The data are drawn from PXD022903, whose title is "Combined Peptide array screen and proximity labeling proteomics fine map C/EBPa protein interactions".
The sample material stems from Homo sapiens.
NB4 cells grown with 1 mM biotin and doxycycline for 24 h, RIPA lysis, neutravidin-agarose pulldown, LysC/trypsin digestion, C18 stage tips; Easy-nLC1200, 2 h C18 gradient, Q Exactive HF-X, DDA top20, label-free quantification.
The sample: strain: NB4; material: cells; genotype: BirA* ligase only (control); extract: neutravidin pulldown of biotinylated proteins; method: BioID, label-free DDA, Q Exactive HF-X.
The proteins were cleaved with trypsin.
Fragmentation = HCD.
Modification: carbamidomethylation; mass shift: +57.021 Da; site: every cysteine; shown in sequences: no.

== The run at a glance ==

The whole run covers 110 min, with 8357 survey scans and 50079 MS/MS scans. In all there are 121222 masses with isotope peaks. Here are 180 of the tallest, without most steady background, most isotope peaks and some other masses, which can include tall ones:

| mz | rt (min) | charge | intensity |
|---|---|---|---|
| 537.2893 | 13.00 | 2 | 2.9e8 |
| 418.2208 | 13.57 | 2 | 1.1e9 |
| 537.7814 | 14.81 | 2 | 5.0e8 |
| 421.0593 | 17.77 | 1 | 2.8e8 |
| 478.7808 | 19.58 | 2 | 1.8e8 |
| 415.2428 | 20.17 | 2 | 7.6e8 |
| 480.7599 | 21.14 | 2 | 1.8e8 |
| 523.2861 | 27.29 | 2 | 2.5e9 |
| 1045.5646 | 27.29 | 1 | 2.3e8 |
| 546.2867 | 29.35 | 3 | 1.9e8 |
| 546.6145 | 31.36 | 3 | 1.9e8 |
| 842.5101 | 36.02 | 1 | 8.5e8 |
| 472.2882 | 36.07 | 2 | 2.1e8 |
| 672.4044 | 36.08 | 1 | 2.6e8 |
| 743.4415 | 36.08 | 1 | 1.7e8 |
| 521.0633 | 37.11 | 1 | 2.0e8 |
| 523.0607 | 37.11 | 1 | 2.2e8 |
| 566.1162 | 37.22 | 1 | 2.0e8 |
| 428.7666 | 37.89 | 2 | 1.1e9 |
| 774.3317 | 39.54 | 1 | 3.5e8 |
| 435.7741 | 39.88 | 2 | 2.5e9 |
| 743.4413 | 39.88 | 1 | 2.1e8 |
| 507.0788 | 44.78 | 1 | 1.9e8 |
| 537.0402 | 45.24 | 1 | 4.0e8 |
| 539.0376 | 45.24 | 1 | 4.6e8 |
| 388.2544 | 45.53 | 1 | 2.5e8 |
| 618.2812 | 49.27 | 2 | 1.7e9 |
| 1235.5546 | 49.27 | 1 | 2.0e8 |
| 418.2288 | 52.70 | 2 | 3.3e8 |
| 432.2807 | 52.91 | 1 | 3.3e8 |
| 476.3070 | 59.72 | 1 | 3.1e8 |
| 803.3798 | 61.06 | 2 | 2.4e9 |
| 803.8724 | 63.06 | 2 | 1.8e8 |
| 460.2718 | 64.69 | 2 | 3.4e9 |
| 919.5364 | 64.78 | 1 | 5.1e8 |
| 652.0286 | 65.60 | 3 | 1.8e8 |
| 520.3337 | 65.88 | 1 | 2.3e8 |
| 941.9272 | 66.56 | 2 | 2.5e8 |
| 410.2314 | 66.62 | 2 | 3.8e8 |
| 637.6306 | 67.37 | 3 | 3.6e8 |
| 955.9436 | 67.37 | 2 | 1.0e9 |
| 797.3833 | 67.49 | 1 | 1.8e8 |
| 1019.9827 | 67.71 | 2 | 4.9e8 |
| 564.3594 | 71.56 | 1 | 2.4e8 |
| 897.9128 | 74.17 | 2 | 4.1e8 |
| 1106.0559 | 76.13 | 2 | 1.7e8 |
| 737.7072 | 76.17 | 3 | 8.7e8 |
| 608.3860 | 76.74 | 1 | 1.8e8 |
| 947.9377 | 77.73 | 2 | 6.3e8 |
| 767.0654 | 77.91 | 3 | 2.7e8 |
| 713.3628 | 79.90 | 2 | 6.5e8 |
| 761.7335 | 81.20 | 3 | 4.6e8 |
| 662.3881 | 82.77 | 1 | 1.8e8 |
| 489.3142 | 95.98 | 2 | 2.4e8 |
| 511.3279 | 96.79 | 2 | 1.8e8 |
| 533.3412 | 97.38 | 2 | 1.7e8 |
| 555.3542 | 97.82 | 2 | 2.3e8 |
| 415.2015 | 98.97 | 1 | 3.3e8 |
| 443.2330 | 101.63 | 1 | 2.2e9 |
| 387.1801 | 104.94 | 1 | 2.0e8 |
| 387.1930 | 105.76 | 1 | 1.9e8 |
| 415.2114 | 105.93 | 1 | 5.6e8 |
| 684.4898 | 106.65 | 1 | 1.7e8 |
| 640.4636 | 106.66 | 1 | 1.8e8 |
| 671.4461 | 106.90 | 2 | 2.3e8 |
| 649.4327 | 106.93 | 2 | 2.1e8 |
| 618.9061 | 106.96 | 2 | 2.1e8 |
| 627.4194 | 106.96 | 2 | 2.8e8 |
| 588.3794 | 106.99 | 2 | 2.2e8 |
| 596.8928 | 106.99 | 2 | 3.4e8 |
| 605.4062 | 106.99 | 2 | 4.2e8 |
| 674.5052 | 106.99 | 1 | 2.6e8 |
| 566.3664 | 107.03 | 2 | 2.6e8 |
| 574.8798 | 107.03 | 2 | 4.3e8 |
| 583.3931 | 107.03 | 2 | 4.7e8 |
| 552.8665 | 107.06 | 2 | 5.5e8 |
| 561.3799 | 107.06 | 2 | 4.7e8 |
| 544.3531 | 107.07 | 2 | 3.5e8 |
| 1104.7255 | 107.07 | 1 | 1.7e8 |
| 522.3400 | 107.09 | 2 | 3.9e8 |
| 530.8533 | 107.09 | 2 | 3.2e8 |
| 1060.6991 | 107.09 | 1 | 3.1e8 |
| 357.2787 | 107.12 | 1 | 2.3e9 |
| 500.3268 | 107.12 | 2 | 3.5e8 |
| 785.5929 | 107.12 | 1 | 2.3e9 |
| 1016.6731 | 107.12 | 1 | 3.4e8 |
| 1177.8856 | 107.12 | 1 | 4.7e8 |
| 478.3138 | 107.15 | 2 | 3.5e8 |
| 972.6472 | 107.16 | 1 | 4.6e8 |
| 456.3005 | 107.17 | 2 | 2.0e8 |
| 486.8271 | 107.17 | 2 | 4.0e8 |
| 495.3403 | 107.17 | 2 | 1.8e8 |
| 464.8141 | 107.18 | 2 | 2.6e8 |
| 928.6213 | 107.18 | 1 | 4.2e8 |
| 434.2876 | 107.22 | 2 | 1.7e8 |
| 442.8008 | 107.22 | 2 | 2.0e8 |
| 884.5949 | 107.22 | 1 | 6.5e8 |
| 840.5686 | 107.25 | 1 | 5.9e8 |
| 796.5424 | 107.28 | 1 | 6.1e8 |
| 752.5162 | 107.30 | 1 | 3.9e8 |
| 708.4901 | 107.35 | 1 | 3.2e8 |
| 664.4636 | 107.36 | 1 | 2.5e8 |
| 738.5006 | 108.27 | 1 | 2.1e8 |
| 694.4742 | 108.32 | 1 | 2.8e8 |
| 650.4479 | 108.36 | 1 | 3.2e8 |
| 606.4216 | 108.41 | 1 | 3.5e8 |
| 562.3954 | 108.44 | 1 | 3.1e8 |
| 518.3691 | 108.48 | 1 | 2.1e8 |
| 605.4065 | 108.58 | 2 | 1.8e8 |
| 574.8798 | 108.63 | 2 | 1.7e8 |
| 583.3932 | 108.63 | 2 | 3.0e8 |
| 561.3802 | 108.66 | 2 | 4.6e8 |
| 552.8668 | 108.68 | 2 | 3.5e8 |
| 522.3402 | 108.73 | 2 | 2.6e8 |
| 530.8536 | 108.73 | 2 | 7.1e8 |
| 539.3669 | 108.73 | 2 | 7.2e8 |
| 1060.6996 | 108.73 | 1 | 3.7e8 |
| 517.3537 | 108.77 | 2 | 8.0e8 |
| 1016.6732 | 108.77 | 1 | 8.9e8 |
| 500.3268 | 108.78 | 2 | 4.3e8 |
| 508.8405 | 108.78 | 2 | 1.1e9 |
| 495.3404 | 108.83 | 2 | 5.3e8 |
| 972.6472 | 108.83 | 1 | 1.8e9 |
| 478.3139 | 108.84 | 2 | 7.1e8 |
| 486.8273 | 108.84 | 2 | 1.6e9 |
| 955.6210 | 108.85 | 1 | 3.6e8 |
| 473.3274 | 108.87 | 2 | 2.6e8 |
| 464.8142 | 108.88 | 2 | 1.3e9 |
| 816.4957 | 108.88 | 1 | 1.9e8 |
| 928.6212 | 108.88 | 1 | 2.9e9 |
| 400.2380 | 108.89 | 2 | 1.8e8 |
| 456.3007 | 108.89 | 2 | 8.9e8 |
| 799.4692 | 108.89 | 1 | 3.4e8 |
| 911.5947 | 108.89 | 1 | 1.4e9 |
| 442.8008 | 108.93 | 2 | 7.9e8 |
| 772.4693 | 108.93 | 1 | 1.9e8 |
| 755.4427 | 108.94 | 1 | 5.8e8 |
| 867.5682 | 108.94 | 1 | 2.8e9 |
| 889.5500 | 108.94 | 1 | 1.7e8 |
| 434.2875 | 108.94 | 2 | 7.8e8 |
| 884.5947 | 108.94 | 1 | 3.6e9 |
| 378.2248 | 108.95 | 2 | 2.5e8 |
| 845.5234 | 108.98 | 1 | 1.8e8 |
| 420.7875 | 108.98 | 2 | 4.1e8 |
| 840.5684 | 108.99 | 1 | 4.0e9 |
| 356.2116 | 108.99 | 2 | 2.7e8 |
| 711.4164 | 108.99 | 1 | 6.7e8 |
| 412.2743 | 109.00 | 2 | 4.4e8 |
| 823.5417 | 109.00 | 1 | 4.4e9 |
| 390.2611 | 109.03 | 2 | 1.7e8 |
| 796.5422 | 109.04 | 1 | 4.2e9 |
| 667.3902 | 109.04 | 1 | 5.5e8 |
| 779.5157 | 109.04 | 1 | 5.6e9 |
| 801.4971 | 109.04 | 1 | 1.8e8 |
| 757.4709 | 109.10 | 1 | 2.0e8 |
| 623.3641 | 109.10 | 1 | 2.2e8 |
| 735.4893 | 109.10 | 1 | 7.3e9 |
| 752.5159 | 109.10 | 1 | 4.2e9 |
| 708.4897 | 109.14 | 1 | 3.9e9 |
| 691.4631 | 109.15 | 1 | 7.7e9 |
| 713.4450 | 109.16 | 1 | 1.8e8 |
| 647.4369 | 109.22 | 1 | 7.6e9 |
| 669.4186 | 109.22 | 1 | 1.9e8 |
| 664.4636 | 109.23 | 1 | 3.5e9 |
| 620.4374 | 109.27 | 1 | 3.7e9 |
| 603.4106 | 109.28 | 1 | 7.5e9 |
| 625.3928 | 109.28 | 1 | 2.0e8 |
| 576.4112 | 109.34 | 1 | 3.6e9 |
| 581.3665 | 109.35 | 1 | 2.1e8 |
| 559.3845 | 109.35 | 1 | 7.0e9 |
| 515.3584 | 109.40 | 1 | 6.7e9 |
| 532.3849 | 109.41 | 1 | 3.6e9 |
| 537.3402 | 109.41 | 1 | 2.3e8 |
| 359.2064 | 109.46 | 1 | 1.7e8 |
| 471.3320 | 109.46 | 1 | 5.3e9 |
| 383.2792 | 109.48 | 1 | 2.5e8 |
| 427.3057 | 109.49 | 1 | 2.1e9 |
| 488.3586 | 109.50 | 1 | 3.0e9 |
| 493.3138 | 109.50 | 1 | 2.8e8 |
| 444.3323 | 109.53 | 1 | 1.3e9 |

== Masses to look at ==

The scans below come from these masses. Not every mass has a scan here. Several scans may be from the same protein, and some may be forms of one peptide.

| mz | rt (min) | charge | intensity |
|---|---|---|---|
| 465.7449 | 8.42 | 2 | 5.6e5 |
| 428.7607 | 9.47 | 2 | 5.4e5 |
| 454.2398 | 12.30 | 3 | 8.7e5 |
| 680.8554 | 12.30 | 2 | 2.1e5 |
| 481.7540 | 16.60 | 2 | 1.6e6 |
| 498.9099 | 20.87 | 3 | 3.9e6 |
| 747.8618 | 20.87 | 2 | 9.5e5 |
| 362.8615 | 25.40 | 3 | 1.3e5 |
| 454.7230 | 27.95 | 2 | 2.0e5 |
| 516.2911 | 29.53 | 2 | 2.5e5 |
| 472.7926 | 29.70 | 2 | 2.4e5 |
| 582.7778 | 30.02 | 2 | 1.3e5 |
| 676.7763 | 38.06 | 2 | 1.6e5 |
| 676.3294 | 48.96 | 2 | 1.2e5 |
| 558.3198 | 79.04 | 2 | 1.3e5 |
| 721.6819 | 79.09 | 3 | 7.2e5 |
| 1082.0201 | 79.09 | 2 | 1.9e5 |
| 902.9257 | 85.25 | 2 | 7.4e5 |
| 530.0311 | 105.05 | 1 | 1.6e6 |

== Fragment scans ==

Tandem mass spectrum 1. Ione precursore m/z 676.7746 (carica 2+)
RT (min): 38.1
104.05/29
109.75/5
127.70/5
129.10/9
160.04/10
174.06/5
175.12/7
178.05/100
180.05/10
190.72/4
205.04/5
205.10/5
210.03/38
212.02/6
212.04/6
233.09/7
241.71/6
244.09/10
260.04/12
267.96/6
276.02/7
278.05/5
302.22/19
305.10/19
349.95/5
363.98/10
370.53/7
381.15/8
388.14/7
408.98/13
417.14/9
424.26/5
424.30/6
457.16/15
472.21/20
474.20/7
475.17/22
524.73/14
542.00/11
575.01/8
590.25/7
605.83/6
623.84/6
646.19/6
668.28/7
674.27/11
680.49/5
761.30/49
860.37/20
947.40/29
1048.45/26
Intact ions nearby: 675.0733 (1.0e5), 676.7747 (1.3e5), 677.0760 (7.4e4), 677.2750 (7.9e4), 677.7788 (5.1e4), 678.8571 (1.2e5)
ID: [Acetyl]-MMTSVSSDHCR, very strong, 99%
Protein: Ubiquitin-associated protein 2 (UBAP2, Q5T6F2)
Peak labels:
y1	175.12
y3	472.21
y5	674.27
y6	761.30
y6^2	381.15
y7	860.37
y8	947.40
y8^2	474.20
y9	1048.45
y9^2	524.73
y10^2	590.25
b1	174.06
b2	305.10
b3-H2O	388.14
b4-H2O	475.17
internal MT-CO	205.10
internal MT	233.09
Imm-M	104.05

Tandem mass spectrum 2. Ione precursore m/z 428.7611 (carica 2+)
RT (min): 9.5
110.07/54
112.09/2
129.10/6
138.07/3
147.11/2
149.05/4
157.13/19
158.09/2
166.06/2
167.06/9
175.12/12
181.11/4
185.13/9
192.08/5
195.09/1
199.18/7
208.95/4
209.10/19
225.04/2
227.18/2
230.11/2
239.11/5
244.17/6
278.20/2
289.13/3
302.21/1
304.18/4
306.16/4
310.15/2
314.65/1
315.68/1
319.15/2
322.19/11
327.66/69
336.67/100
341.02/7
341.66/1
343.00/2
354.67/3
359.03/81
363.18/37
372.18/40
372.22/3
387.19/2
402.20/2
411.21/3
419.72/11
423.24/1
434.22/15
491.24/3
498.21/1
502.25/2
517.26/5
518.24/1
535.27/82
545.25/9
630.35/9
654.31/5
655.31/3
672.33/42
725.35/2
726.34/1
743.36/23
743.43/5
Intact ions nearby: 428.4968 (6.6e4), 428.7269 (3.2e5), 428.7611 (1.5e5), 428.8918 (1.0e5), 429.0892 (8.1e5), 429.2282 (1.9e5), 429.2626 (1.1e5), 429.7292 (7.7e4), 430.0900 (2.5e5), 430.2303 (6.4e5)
ID: ILKEEPK, strong, 85%; else LIPEEKK, very weak, 5%
Different peptides fit this precursor.
Protein: Ataxin-2-like protein (ATXN2L, Q8WWM7)
Peak labels under the best match:
y1	147.11
y2	244.17
y4	502.25
y5	630.35
y5^2	315.68
y6	743.43
y6^2	372.22
b2	227.18
y1-H2O	129.10
a2	199.18

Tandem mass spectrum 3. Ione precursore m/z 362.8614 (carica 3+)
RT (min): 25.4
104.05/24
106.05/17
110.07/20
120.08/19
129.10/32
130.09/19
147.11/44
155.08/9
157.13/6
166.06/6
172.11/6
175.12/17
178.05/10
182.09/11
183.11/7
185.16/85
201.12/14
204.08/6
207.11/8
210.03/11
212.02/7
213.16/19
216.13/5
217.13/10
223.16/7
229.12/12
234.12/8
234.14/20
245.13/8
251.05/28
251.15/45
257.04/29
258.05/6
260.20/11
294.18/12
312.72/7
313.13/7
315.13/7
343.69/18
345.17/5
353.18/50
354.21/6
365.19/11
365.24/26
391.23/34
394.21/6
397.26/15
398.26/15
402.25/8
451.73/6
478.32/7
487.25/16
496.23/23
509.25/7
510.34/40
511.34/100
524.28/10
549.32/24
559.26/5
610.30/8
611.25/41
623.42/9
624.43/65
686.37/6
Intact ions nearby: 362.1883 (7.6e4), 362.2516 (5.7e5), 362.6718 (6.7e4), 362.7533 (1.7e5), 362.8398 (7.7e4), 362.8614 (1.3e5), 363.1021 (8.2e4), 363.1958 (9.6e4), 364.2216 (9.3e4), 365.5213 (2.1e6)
ID: LADTHFVQR, strong, 90%
Protein: DNA-directed RNA polymerase III subunit RPC3 (POLR3C, Q9BUI4)
Peak labels:
y1	175.12
y3	402.25
y4	549.32
y5	686.37
y5^2	343.69
y6^2	394.21
y7^2	451.73
y8^2	487.25
a2	157.13
Imm-H	110.07
Imm-F	120.08

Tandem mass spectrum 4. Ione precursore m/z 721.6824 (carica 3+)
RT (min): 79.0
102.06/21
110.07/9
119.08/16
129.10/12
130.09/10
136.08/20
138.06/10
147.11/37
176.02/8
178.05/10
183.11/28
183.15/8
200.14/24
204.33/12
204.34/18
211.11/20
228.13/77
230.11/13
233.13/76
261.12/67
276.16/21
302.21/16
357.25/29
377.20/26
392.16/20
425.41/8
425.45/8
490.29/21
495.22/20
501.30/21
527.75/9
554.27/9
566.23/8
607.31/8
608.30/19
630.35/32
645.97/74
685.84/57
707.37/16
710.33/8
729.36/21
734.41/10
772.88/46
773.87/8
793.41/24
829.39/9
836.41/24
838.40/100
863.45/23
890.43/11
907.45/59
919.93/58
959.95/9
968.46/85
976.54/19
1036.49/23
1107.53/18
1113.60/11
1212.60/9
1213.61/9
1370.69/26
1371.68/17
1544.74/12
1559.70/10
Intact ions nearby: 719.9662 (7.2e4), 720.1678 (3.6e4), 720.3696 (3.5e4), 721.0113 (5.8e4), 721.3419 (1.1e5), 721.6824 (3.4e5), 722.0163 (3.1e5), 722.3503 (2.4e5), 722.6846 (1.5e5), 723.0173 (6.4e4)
ID: INPYMSSPCHIEMILTEK, very strong, 99%
Protein: Large ribosomal subunit protein uL22 (RPL17, P18621)
Peak labels:
y1	147.11
y2	276.16
y3	377.20
y4	490.29
y6	734.41
y7	863.45
y8	976.54
y9	1113.60
y11	1370.69
y11^2	685.84
y12^2	729.36
y13	1544.74
y13^2	772.88
y14^2	838.40
y15^2	919.93
y16^2	968.46
y16^3	645.97
b2	228.13
y1-H2O	129.10
y1-NH3	130.09
y14-H2O^2	829.39
b2-NH3	211.11
a2	200.14
internal PY-CO	233.13
internal PY	261.12
internal PYM	392.16
internal PYMSS	566.23
Imm-E	102.06
Imm-H	110.07
Imm-Y	136.08

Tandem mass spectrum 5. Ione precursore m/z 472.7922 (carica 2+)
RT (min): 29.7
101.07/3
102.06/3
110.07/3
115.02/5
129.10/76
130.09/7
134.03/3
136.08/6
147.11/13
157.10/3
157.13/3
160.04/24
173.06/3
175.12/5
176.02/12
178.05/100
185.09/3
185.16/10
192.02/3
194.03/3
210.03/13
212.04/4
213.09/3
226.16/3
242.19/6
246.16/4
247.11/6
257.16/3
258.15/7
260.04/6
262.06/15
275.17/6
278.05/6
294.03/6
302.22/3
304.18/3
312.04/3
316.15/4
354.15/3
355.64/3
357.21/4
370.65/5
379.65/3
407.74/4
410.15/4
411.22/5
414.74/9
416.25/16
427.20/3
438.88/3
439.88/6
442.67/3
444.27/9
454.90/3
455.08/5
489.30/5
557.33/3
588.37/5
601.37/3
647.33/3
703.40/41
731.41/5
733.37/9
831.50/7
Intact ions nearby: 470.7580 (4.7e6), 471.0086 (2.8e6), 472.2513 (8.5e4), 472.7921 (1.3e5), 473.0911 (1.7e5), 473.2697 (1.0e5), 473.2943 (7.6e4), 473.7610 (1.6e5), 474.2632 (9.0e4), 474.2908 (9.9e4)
ID: LKDVTLQK, very strong, 99%
Protein: Large ribosomal subunit protein uL22 (RPL17, P18621)
Peak labels:
y1	147.11
y2	275.17
y4	489.30
y5	588.37
y6	703.40
y7	831.50
y7^2	416.25
b2	242.19
b3	357.21
b5	557.33
y1-H2O	129.10
y1-NH3	130.09
y2-H2O	257.16
y2-NH3	258.15
y7-NH3^2	407.74
internal DVT	316.15
Imm-Q	101.07

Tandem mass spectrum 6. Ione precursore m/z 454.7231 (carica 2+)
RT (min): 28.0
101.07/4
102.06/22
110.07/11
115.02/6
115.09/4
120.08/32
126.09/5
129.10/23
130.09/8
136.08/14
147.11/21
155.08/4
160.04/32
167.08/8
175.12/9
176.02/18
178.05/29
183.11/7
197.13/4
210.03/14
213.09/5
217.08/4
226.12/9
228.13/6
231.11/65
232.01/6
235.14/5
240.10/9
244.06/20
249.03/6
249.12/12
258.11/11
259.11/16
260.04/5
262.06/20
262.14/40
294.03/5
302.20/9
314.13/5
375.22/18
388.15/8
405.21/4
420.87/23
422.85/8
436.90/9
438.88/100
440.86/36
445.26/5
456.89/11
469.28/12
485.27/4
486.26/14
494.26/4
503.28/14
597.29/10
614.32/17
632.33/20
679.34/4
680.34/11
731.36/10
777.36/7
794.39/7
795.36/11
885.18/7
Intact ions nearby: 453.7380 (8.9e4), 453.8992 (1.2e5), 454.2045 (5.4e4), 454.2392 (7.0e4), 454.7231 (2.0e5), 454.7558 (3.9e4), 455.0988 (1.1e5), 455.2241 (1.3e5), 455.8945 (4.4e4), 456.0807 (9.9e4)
ID: EFEQIDK, strong, 95%
Protein: Tyrosine-protein phosphatase non-receptor type 1 (PTPN1, P18031)
Peak labels:
y1	147.11
y2	262.14
y3	375.22
y4	503.28
y5	632.33
y1-H2O	129.10
y1-NH3	130.09
y4-H2O	485.27
y4-NH3	486.26
y5-H2O	614.32
b2-H2O	259.11
b3-H2O	388.15
a1	102.06
a2	249.12
Imm-Q	101.07
Imm-F	120.08

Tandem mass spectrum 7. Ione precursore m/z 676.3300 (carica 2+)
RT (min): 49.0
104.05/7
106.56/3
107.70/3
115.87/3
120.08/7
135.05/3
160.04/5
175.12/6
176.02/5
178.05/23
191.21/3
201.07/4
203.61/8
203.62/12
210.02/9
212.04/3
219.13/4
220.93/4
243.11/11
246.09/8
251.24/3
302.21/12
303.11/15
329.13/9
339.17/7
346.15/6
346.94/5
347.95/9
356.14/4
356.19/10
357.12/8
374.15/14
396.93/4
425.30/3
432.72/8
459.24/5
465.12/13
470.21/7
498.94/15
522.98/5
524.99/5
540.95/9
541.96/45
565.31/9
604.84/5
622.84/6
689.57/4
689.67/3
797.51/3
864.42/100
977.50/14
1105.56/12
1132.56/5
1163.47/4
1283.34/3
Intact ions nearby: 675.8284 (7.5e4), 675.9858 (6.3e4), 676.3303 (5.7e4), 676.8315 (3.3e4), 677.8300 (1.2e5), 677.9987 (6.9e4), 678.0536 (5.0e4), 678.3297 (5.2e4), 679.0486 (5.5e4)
ID: MNGALPSDAVGYR with an M+1 precursor, very strong, 99%
Protein: Sodium-coupled neutral amino acid transporter 5 (SLC38A5, Q8WUX1)
Peak labels:
y1	175.12
y5	565.31
y8	864.42
y8^2	432.72
y9	977.50
y11	1105.56
b2	246.09
b3	303.11
b4	374.15
b4-H2O	356.14
b4-NH3	357.12
b5-NH3	470.21
a4	346.15
internal NGA	243.11
internal NGAL	356.19
Imm-M	104.05

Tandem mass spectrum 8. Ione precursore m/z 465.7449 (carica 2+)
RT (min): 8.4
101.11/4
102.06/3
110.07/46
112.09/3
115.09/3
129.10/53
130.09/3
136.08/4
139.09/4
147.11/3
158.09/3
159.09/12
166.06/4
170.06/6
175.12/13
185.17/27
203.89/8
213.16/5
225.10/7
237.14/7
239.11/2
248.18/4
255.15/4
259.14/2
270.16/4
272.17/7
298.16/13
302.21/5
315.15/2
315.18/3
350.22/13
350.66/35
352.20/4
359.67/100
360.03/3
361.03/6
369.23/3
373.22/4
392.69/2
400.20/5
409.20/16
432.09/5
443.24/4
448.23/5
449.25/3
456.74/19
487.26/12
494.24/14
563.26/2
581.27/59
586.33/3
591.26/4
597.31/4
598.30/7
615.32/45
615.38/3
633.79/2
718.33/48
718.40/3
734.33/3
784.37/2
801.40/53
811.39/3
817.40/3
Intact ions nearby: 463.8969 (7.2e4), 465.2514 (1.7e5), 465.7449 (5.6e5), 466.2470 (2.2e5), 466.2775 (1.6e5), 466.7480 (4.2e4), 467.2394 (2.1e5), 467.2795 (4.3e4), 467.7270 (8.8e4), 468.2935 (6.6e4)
ID: IVHSSMTR, very strong, 99%
Protein: Serine/threonine-protein phosphatase PGAM5, mitochondrial (PGAM5, Q96HS1)
Peak labels:
y1	175.12
y4	494.24
y5	581.27
y6	718.33
y6^2	359.67
y7	817.40
y7^2	409.20
b2	213.16
b3	350.22
y1-NH3	158.09
y2-NH3	259.14
y5-H2O	563.26
y6-H2O^2	350.66
y7-H2O^2	400.20
a2	185.17
precursor-H2O^2	456.74
internal HS	225.10
internal VH	237.14
Imm-H	110.07
Imm-R-NH3	112.09

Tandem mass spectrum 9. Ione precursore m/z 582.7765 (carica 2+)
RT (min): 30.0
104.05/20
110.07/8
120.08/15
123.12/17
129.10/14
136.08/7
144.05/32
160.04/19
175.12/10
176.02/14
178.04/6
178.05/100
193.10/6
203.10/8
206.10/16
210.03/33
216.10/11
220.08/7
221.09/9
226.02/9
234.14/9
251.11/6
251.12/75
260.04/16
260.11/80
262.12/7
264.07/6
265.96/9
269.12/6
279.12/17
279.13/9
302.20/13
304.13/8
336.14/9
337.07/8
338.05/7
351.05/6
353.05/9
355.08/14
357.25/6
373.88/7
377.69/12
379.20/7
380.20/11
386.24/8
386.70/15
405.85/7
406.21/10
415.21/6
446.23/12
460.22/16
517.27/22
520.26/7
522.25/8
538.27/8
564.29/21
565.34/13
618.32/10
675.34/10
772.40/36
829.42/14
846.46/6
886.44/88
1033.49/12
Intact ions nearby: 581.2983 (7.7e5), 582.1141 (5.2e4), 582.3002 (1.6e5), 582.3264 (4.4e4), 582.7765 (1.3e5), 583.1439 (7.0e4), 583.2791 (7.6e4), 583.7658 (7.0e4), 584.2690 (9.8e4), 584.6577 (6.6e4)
ID: MFGGPGTASRPS, very strong, 99%
Protein: Vimentin (VIM, P08670)
Peak labels:
y2	203.10
y4	446.23
y5	517.27
y6	618.32
y7	675.34
y8	772.40
y8^2	386.70
y9	829.42
y9^2	415.21
y10	886.44
b2	279.12
b3	336.14
y8-H2O^2	377.69
y9-H2O^2	406.21
a2	251.12
internal FGG	262.12
internal GGPG	269.12
Imm-M	104.05
Imm-F	120.08

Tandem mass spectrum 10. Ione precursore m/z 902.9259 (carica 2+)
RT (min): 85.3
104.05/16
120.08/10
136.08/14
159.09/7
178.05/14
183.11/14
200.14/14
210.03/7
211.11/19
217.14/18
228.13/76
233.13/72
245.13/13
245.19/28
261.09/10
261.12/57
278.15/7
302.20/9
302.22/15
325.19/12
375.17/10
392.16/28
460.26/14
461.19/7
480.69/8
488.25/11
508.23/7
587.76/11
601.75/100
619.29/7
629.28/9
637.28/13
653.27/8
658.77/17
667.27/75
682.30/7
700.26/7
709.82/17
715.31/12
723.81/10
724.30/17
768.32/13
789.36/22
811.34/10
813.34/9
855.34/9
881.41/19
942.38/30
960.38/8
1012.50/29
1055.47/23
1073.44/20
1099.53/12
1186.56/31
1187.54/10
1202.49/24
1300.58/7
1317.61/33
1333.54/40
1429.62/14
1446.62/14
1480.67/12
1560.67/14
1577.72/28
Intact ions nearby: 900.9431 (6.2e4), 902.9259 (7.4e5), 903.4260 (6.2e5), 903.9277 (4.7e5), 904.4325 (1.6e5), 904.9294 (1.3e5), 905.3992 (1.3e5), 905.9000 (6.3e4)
Compared with scan 4, this peptide measures about 358.19 Da lighter. Shared peaks include that scan's b2. Moved by the same mass, divided by the ion's charge: that scan's y11 to 1012.50 (y8 here), y13 to 1186.56 (y10 here), y16^2 to 789.36 (y13^2 here).
ID: INPYMSSPCHIEMIL, very strong, 99%
Protein: Large ribosomal subunit protein uL22 (RPL17, P18621)
Peak labels:
y2	245.19
y8	1012.50
y9	1099.53
y10	1186.56
y11	1317.61
y12	1480.67
y13	1577.72
y13^2	789.36
b2	228.13
b3	325.19
b4	488.25
b5	619.29
b11	1300.58
b12	1429.62
b12^2	715.31
b13	1560.67
b2-NH3	211.11
a2	200.14
a4	460.26
internal NPY	375.17
internal PYM	392.16
internal PCHI	508.23
internal PCHIE	637.28
internal PCHIEM	768.32
Imm-M	104.05
Imm-Y	136.08

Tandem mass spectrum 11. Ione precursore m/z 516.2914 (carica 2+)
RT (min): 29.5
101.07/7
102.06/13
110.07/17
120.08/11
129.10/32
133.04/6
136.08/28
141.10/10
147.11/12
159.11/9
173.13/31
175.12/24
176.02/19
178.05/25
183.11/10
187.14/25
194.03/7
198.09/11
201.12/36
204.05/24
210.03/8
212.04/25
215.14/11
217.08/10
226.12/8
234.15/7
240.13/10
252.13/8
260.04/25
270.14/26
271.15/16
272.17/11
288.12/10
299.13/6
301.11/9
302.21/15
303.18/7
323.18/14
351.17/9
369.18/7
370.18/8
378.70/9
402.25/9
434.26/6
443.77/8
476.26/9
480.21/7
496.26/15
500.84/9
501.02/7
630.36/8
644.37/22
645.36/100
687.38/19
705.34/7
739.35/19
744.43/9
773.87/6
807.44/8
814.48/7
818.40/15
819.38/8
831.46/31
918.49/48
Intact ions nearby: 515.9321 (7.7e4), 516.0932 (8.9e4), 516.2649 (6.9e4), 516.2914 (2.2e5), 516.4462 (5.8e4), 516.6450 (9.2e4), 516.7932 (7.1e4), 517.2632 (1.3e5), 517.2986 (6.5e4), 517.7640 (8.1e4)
ID: ISSVPNSLSK, very strong, 99%
Protein: DENN domain-containing protein 4C (DENND4C, Q5VZ89)
Peak labels:
y1	147.11
y2	234.15
y4	434.26
y6	645.36
y6^2	323.18
y7	744.43
y8	831.46
y9	918.49
b2	201.12
y1-H2O	129.10
b2-H2O	183.11
b3-H2O	270.14
a2	173.13
internal PNS	299.13

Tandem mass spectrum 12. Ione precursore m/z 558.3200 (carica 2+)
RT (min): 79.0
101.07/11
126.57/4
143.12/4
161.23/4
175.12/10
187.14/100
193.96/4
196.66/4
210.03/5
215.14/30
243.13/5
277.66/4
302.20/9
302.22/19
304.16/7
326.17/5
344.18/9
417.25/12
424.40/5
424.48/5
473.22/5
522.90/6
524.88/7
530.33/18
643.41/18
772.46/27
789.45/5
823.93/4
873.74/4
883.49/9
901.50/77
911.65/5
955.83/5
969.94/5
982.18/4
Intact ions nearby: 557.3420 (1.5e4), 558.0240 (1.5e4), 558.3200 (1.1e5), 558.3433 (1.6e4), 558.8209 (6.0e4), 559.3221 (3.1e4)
ID: TLEEILLER, very strong, 99%
Protein: Zinc finger CCCH domain-containing protein 11A (ZC3H11A, O75152)
Peak labels:
y1	175.12
y2	304.16
y3	417.25
y4	530.33
y5	643.41
y6	772.46
y7	901.50
b2	215.14
b3	344.18
b4	473.22
y7-H2O	883.49
b3-H2O	326.17
a2	187.14
internal LE	243.13

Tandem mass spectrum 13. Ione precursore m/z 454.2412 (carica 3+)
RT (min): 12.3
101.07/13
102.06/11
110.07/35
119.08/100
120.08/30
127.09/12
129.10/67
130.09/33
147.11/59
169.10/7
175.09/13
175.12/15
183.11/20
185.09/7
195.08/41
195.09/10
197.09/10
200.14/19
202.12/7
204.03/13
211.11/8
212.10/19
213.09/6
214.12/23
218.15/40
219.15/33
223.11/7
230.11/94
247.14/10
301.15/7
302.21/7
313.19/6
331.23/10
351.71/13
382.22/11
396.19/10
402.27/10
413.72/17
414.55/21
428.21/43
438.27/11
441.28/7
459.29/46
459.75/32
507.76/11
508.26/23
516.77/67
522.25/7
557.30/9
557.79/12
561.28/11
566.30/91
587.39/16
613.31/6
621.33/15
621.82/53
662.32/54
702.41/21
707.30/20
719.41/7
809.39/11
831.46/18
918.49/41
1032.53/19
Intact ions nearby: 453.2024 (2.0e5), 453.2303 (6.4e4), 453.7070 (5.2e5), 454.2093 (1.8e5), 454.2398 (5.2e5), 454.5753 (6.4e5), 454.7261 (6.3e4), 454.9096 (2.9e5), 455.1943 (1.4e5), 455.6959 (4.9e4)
ID: TQVNSEDKGALAK, very strong, 99%
Protein: Large ribosomal subunit protein eL8 (RPL7A, P62424)
Peak labels:
y1	147.11
y2	218.15
y3	331.23
y4	402.27
y5	459.29
y6	587.39
y7	702.41
y7^2	351.71
y8	831.46
y9	918.49
y9^2	459.75
y10	1032.53
y10^2	516.77
y11^2	566.30
b2	230.11
y1-H2O	129.10
y1-NH3	130.09
y2-H2O	200.14
y10-H2O^2	507.76
y10-NH3^2	508.26
y11-H2O^2	557.30
y11-NH3^2	557.79
y12-H2O^2	621.33
y12-NH3^2	621.82
b2-H2O	212.10
b2-NH3	213.09
a2	202.12
internal VN	214.12
internal VNS	301.15
internal GALA	313.19
Imm-Q	101.07
Imm-E	102.06

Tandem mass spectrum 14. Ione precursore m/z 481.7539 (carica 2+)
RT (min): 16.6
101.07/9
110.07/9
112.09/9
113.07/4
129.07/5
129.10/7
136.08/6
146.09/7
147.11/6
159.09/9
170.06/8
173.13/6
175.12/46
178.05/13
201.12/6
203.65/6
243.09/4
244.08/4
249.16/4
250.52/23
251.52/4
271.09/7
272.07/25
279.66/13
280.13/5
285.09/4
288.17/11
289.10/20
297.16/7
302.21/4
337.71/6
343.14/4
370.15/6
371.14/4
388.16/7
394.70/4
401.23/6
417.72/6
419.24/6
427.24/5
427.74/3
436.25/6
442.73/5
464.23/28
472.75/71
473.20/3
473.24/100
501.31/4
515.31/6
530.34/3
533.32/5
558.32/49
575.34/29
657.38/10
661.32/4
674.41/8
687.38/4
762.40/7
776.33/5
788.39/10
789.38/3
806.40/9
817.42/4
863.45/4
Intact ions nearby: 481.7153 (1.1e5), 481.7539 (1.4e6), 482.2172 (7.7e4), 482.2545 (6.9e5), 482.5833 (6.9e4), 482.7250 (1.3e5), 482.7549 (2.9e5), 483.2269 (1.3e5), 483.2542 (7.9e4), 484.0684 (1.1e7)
ID: QCVPFRR, strong, 95%
Protein: Large ribosomal subunit protein uL22 (RPL17, P18621)
Peak labels:
y1	175.12
y4	575.34
y4^2	288.17
y5	674.41
y5^2	337.71
y6^2	417.72
b2	289.10
b3	388.16
b6	788.39
b6^2	394.70
y4-NH3	558.32
y4-NH3^2	279.66
y5-NH3	657.38
y6-NH3	817.42
b2-H2O	271.09
b2-NH3	272.07
b3-H2O	370.15
b3-NH3	371.14
a1	101.07
precursor-H2O^2	472.75
precursor-NH3^2	473.24
internal PFR	401.23
Imm-R-NH3	112.09

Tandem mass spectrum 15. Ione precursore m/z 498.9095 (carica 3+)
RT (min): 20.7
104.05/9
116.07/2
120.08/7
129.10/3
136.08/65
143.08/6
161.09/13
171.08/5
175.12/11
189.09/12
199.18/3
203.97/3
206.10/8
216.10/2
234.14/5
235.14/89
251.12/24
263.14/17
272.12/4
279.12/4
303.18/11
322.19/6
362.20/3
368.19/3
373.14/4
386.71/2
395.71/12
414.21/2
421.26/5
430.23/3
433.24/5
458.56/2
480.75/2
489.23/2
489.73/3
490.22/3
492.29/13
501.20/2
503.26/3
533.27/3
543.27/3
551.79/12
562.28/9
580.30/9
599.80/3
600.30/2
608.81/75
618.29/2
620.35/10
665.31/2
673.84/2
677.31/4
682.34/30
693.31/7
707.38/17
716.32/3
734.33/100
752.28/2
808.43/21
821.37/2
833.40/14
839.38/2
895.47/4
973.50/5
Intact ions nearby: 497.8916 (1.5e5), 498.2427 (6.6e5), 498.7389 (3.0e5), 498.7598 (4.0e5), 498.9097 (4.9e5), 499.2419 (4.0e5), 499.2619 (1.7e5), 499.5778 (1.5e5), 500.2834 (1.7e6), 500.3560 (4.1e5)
Compared with scan 9, this peptide measures about 330.17 Da heavier. Recurring here: that scan's b2. Moved by the same mass, divided by the ion's charge: scan 9's y2 to 533.27 (y5 here), y8^2 to 551.79 (y11^2 here), y9^2 to 580.30 (y12^2 here).
ID: MFGGPGTASRPSSSR, very strong, 99%
Protein: Vimentin (VIM, P08670)
Peak labels:
y1	175.12
y5	533.27
y10^2	503.26
y11^2	551.79
y12^2	580.30
y13^2	608.81
y14^2	682.34
b2	279.12
y11-NH3^2	543.27
y13-H2O^2	599.80
y13-NH3^2	600.30
a2	251.12
internal PSS	272.12
Imm-M	104.05
Imm-F	120.08
Probably co-isolated: TSTSQAVFR [z=2] - b2 189.09, y2 322.19, y3 421.26, y4 492.29, y5 620.35, y6 707.38, y7 808.43, y8 895.47

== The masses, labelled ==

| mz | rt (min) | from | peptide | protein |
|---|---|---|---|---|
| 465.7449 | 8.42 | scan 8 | IVHSSMTR | PGAM5 |
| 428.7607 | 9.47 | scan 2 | ILKEEPK | ATXN2L |
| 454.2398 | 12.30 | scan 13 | TQVNSEDKGALAK | RPL7A |
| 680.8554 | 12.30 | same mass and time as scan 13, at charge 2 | TQVNSEDKGALAK | RPL7A |
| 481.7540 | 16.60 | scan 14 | QCVPFRR | RPL17 |
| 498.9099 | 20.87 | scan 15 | MFGGPGTASRPSSSR | VIM |
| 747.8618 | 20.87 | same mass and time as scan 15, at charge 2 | MFGGPGTASRPSSSR | VIM |
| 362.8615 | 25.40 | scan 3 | LADTHFVQR | POLR3C |
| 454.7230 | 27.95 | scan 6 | EFEQIDK | PTPN1 |
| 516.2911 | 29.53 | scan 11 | ISSVPNSLSK | DENND4C |
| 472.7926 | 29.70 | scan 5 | LKDVTLQK | RPL17 |
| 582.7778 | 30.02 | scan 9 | MFGGPGTASRPS | VIM |
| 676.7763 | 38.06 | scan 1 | [Acetyl]-MMTSVSSDHCR | UBAP2 |
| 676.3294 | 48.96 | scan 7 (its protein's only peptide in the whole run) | MNGALPSDAVGYR with an M+1 precursor | SLC38A5 (rests on one peptide) |
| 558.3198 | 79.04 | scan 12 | TLEEILLER | ZC3H11A |
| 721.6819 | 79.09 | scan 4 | INPYMSSPCHIEMILTEK | RPL17 |
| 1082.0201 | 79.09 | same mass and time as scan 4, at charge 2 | INPYMSSPCHIEMILTEK | RPL17 |
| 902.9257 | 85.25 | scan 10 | INPYMSSPCHIEMIL | RPL17 |
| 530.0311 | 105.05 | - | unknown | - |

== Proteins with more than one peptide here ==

- Scans 4, 5, 10 and 14: 4 peptides of Large ribosomal subunit protein uL22 (RPL17, P18621). These scans cover residues 48-62 and 136-153 of its 184 residues.
- Scans 9 and 15: 2 peptides of Vimentin (VIM, P08670). These scans cover residues 14-28 of its 466 residues.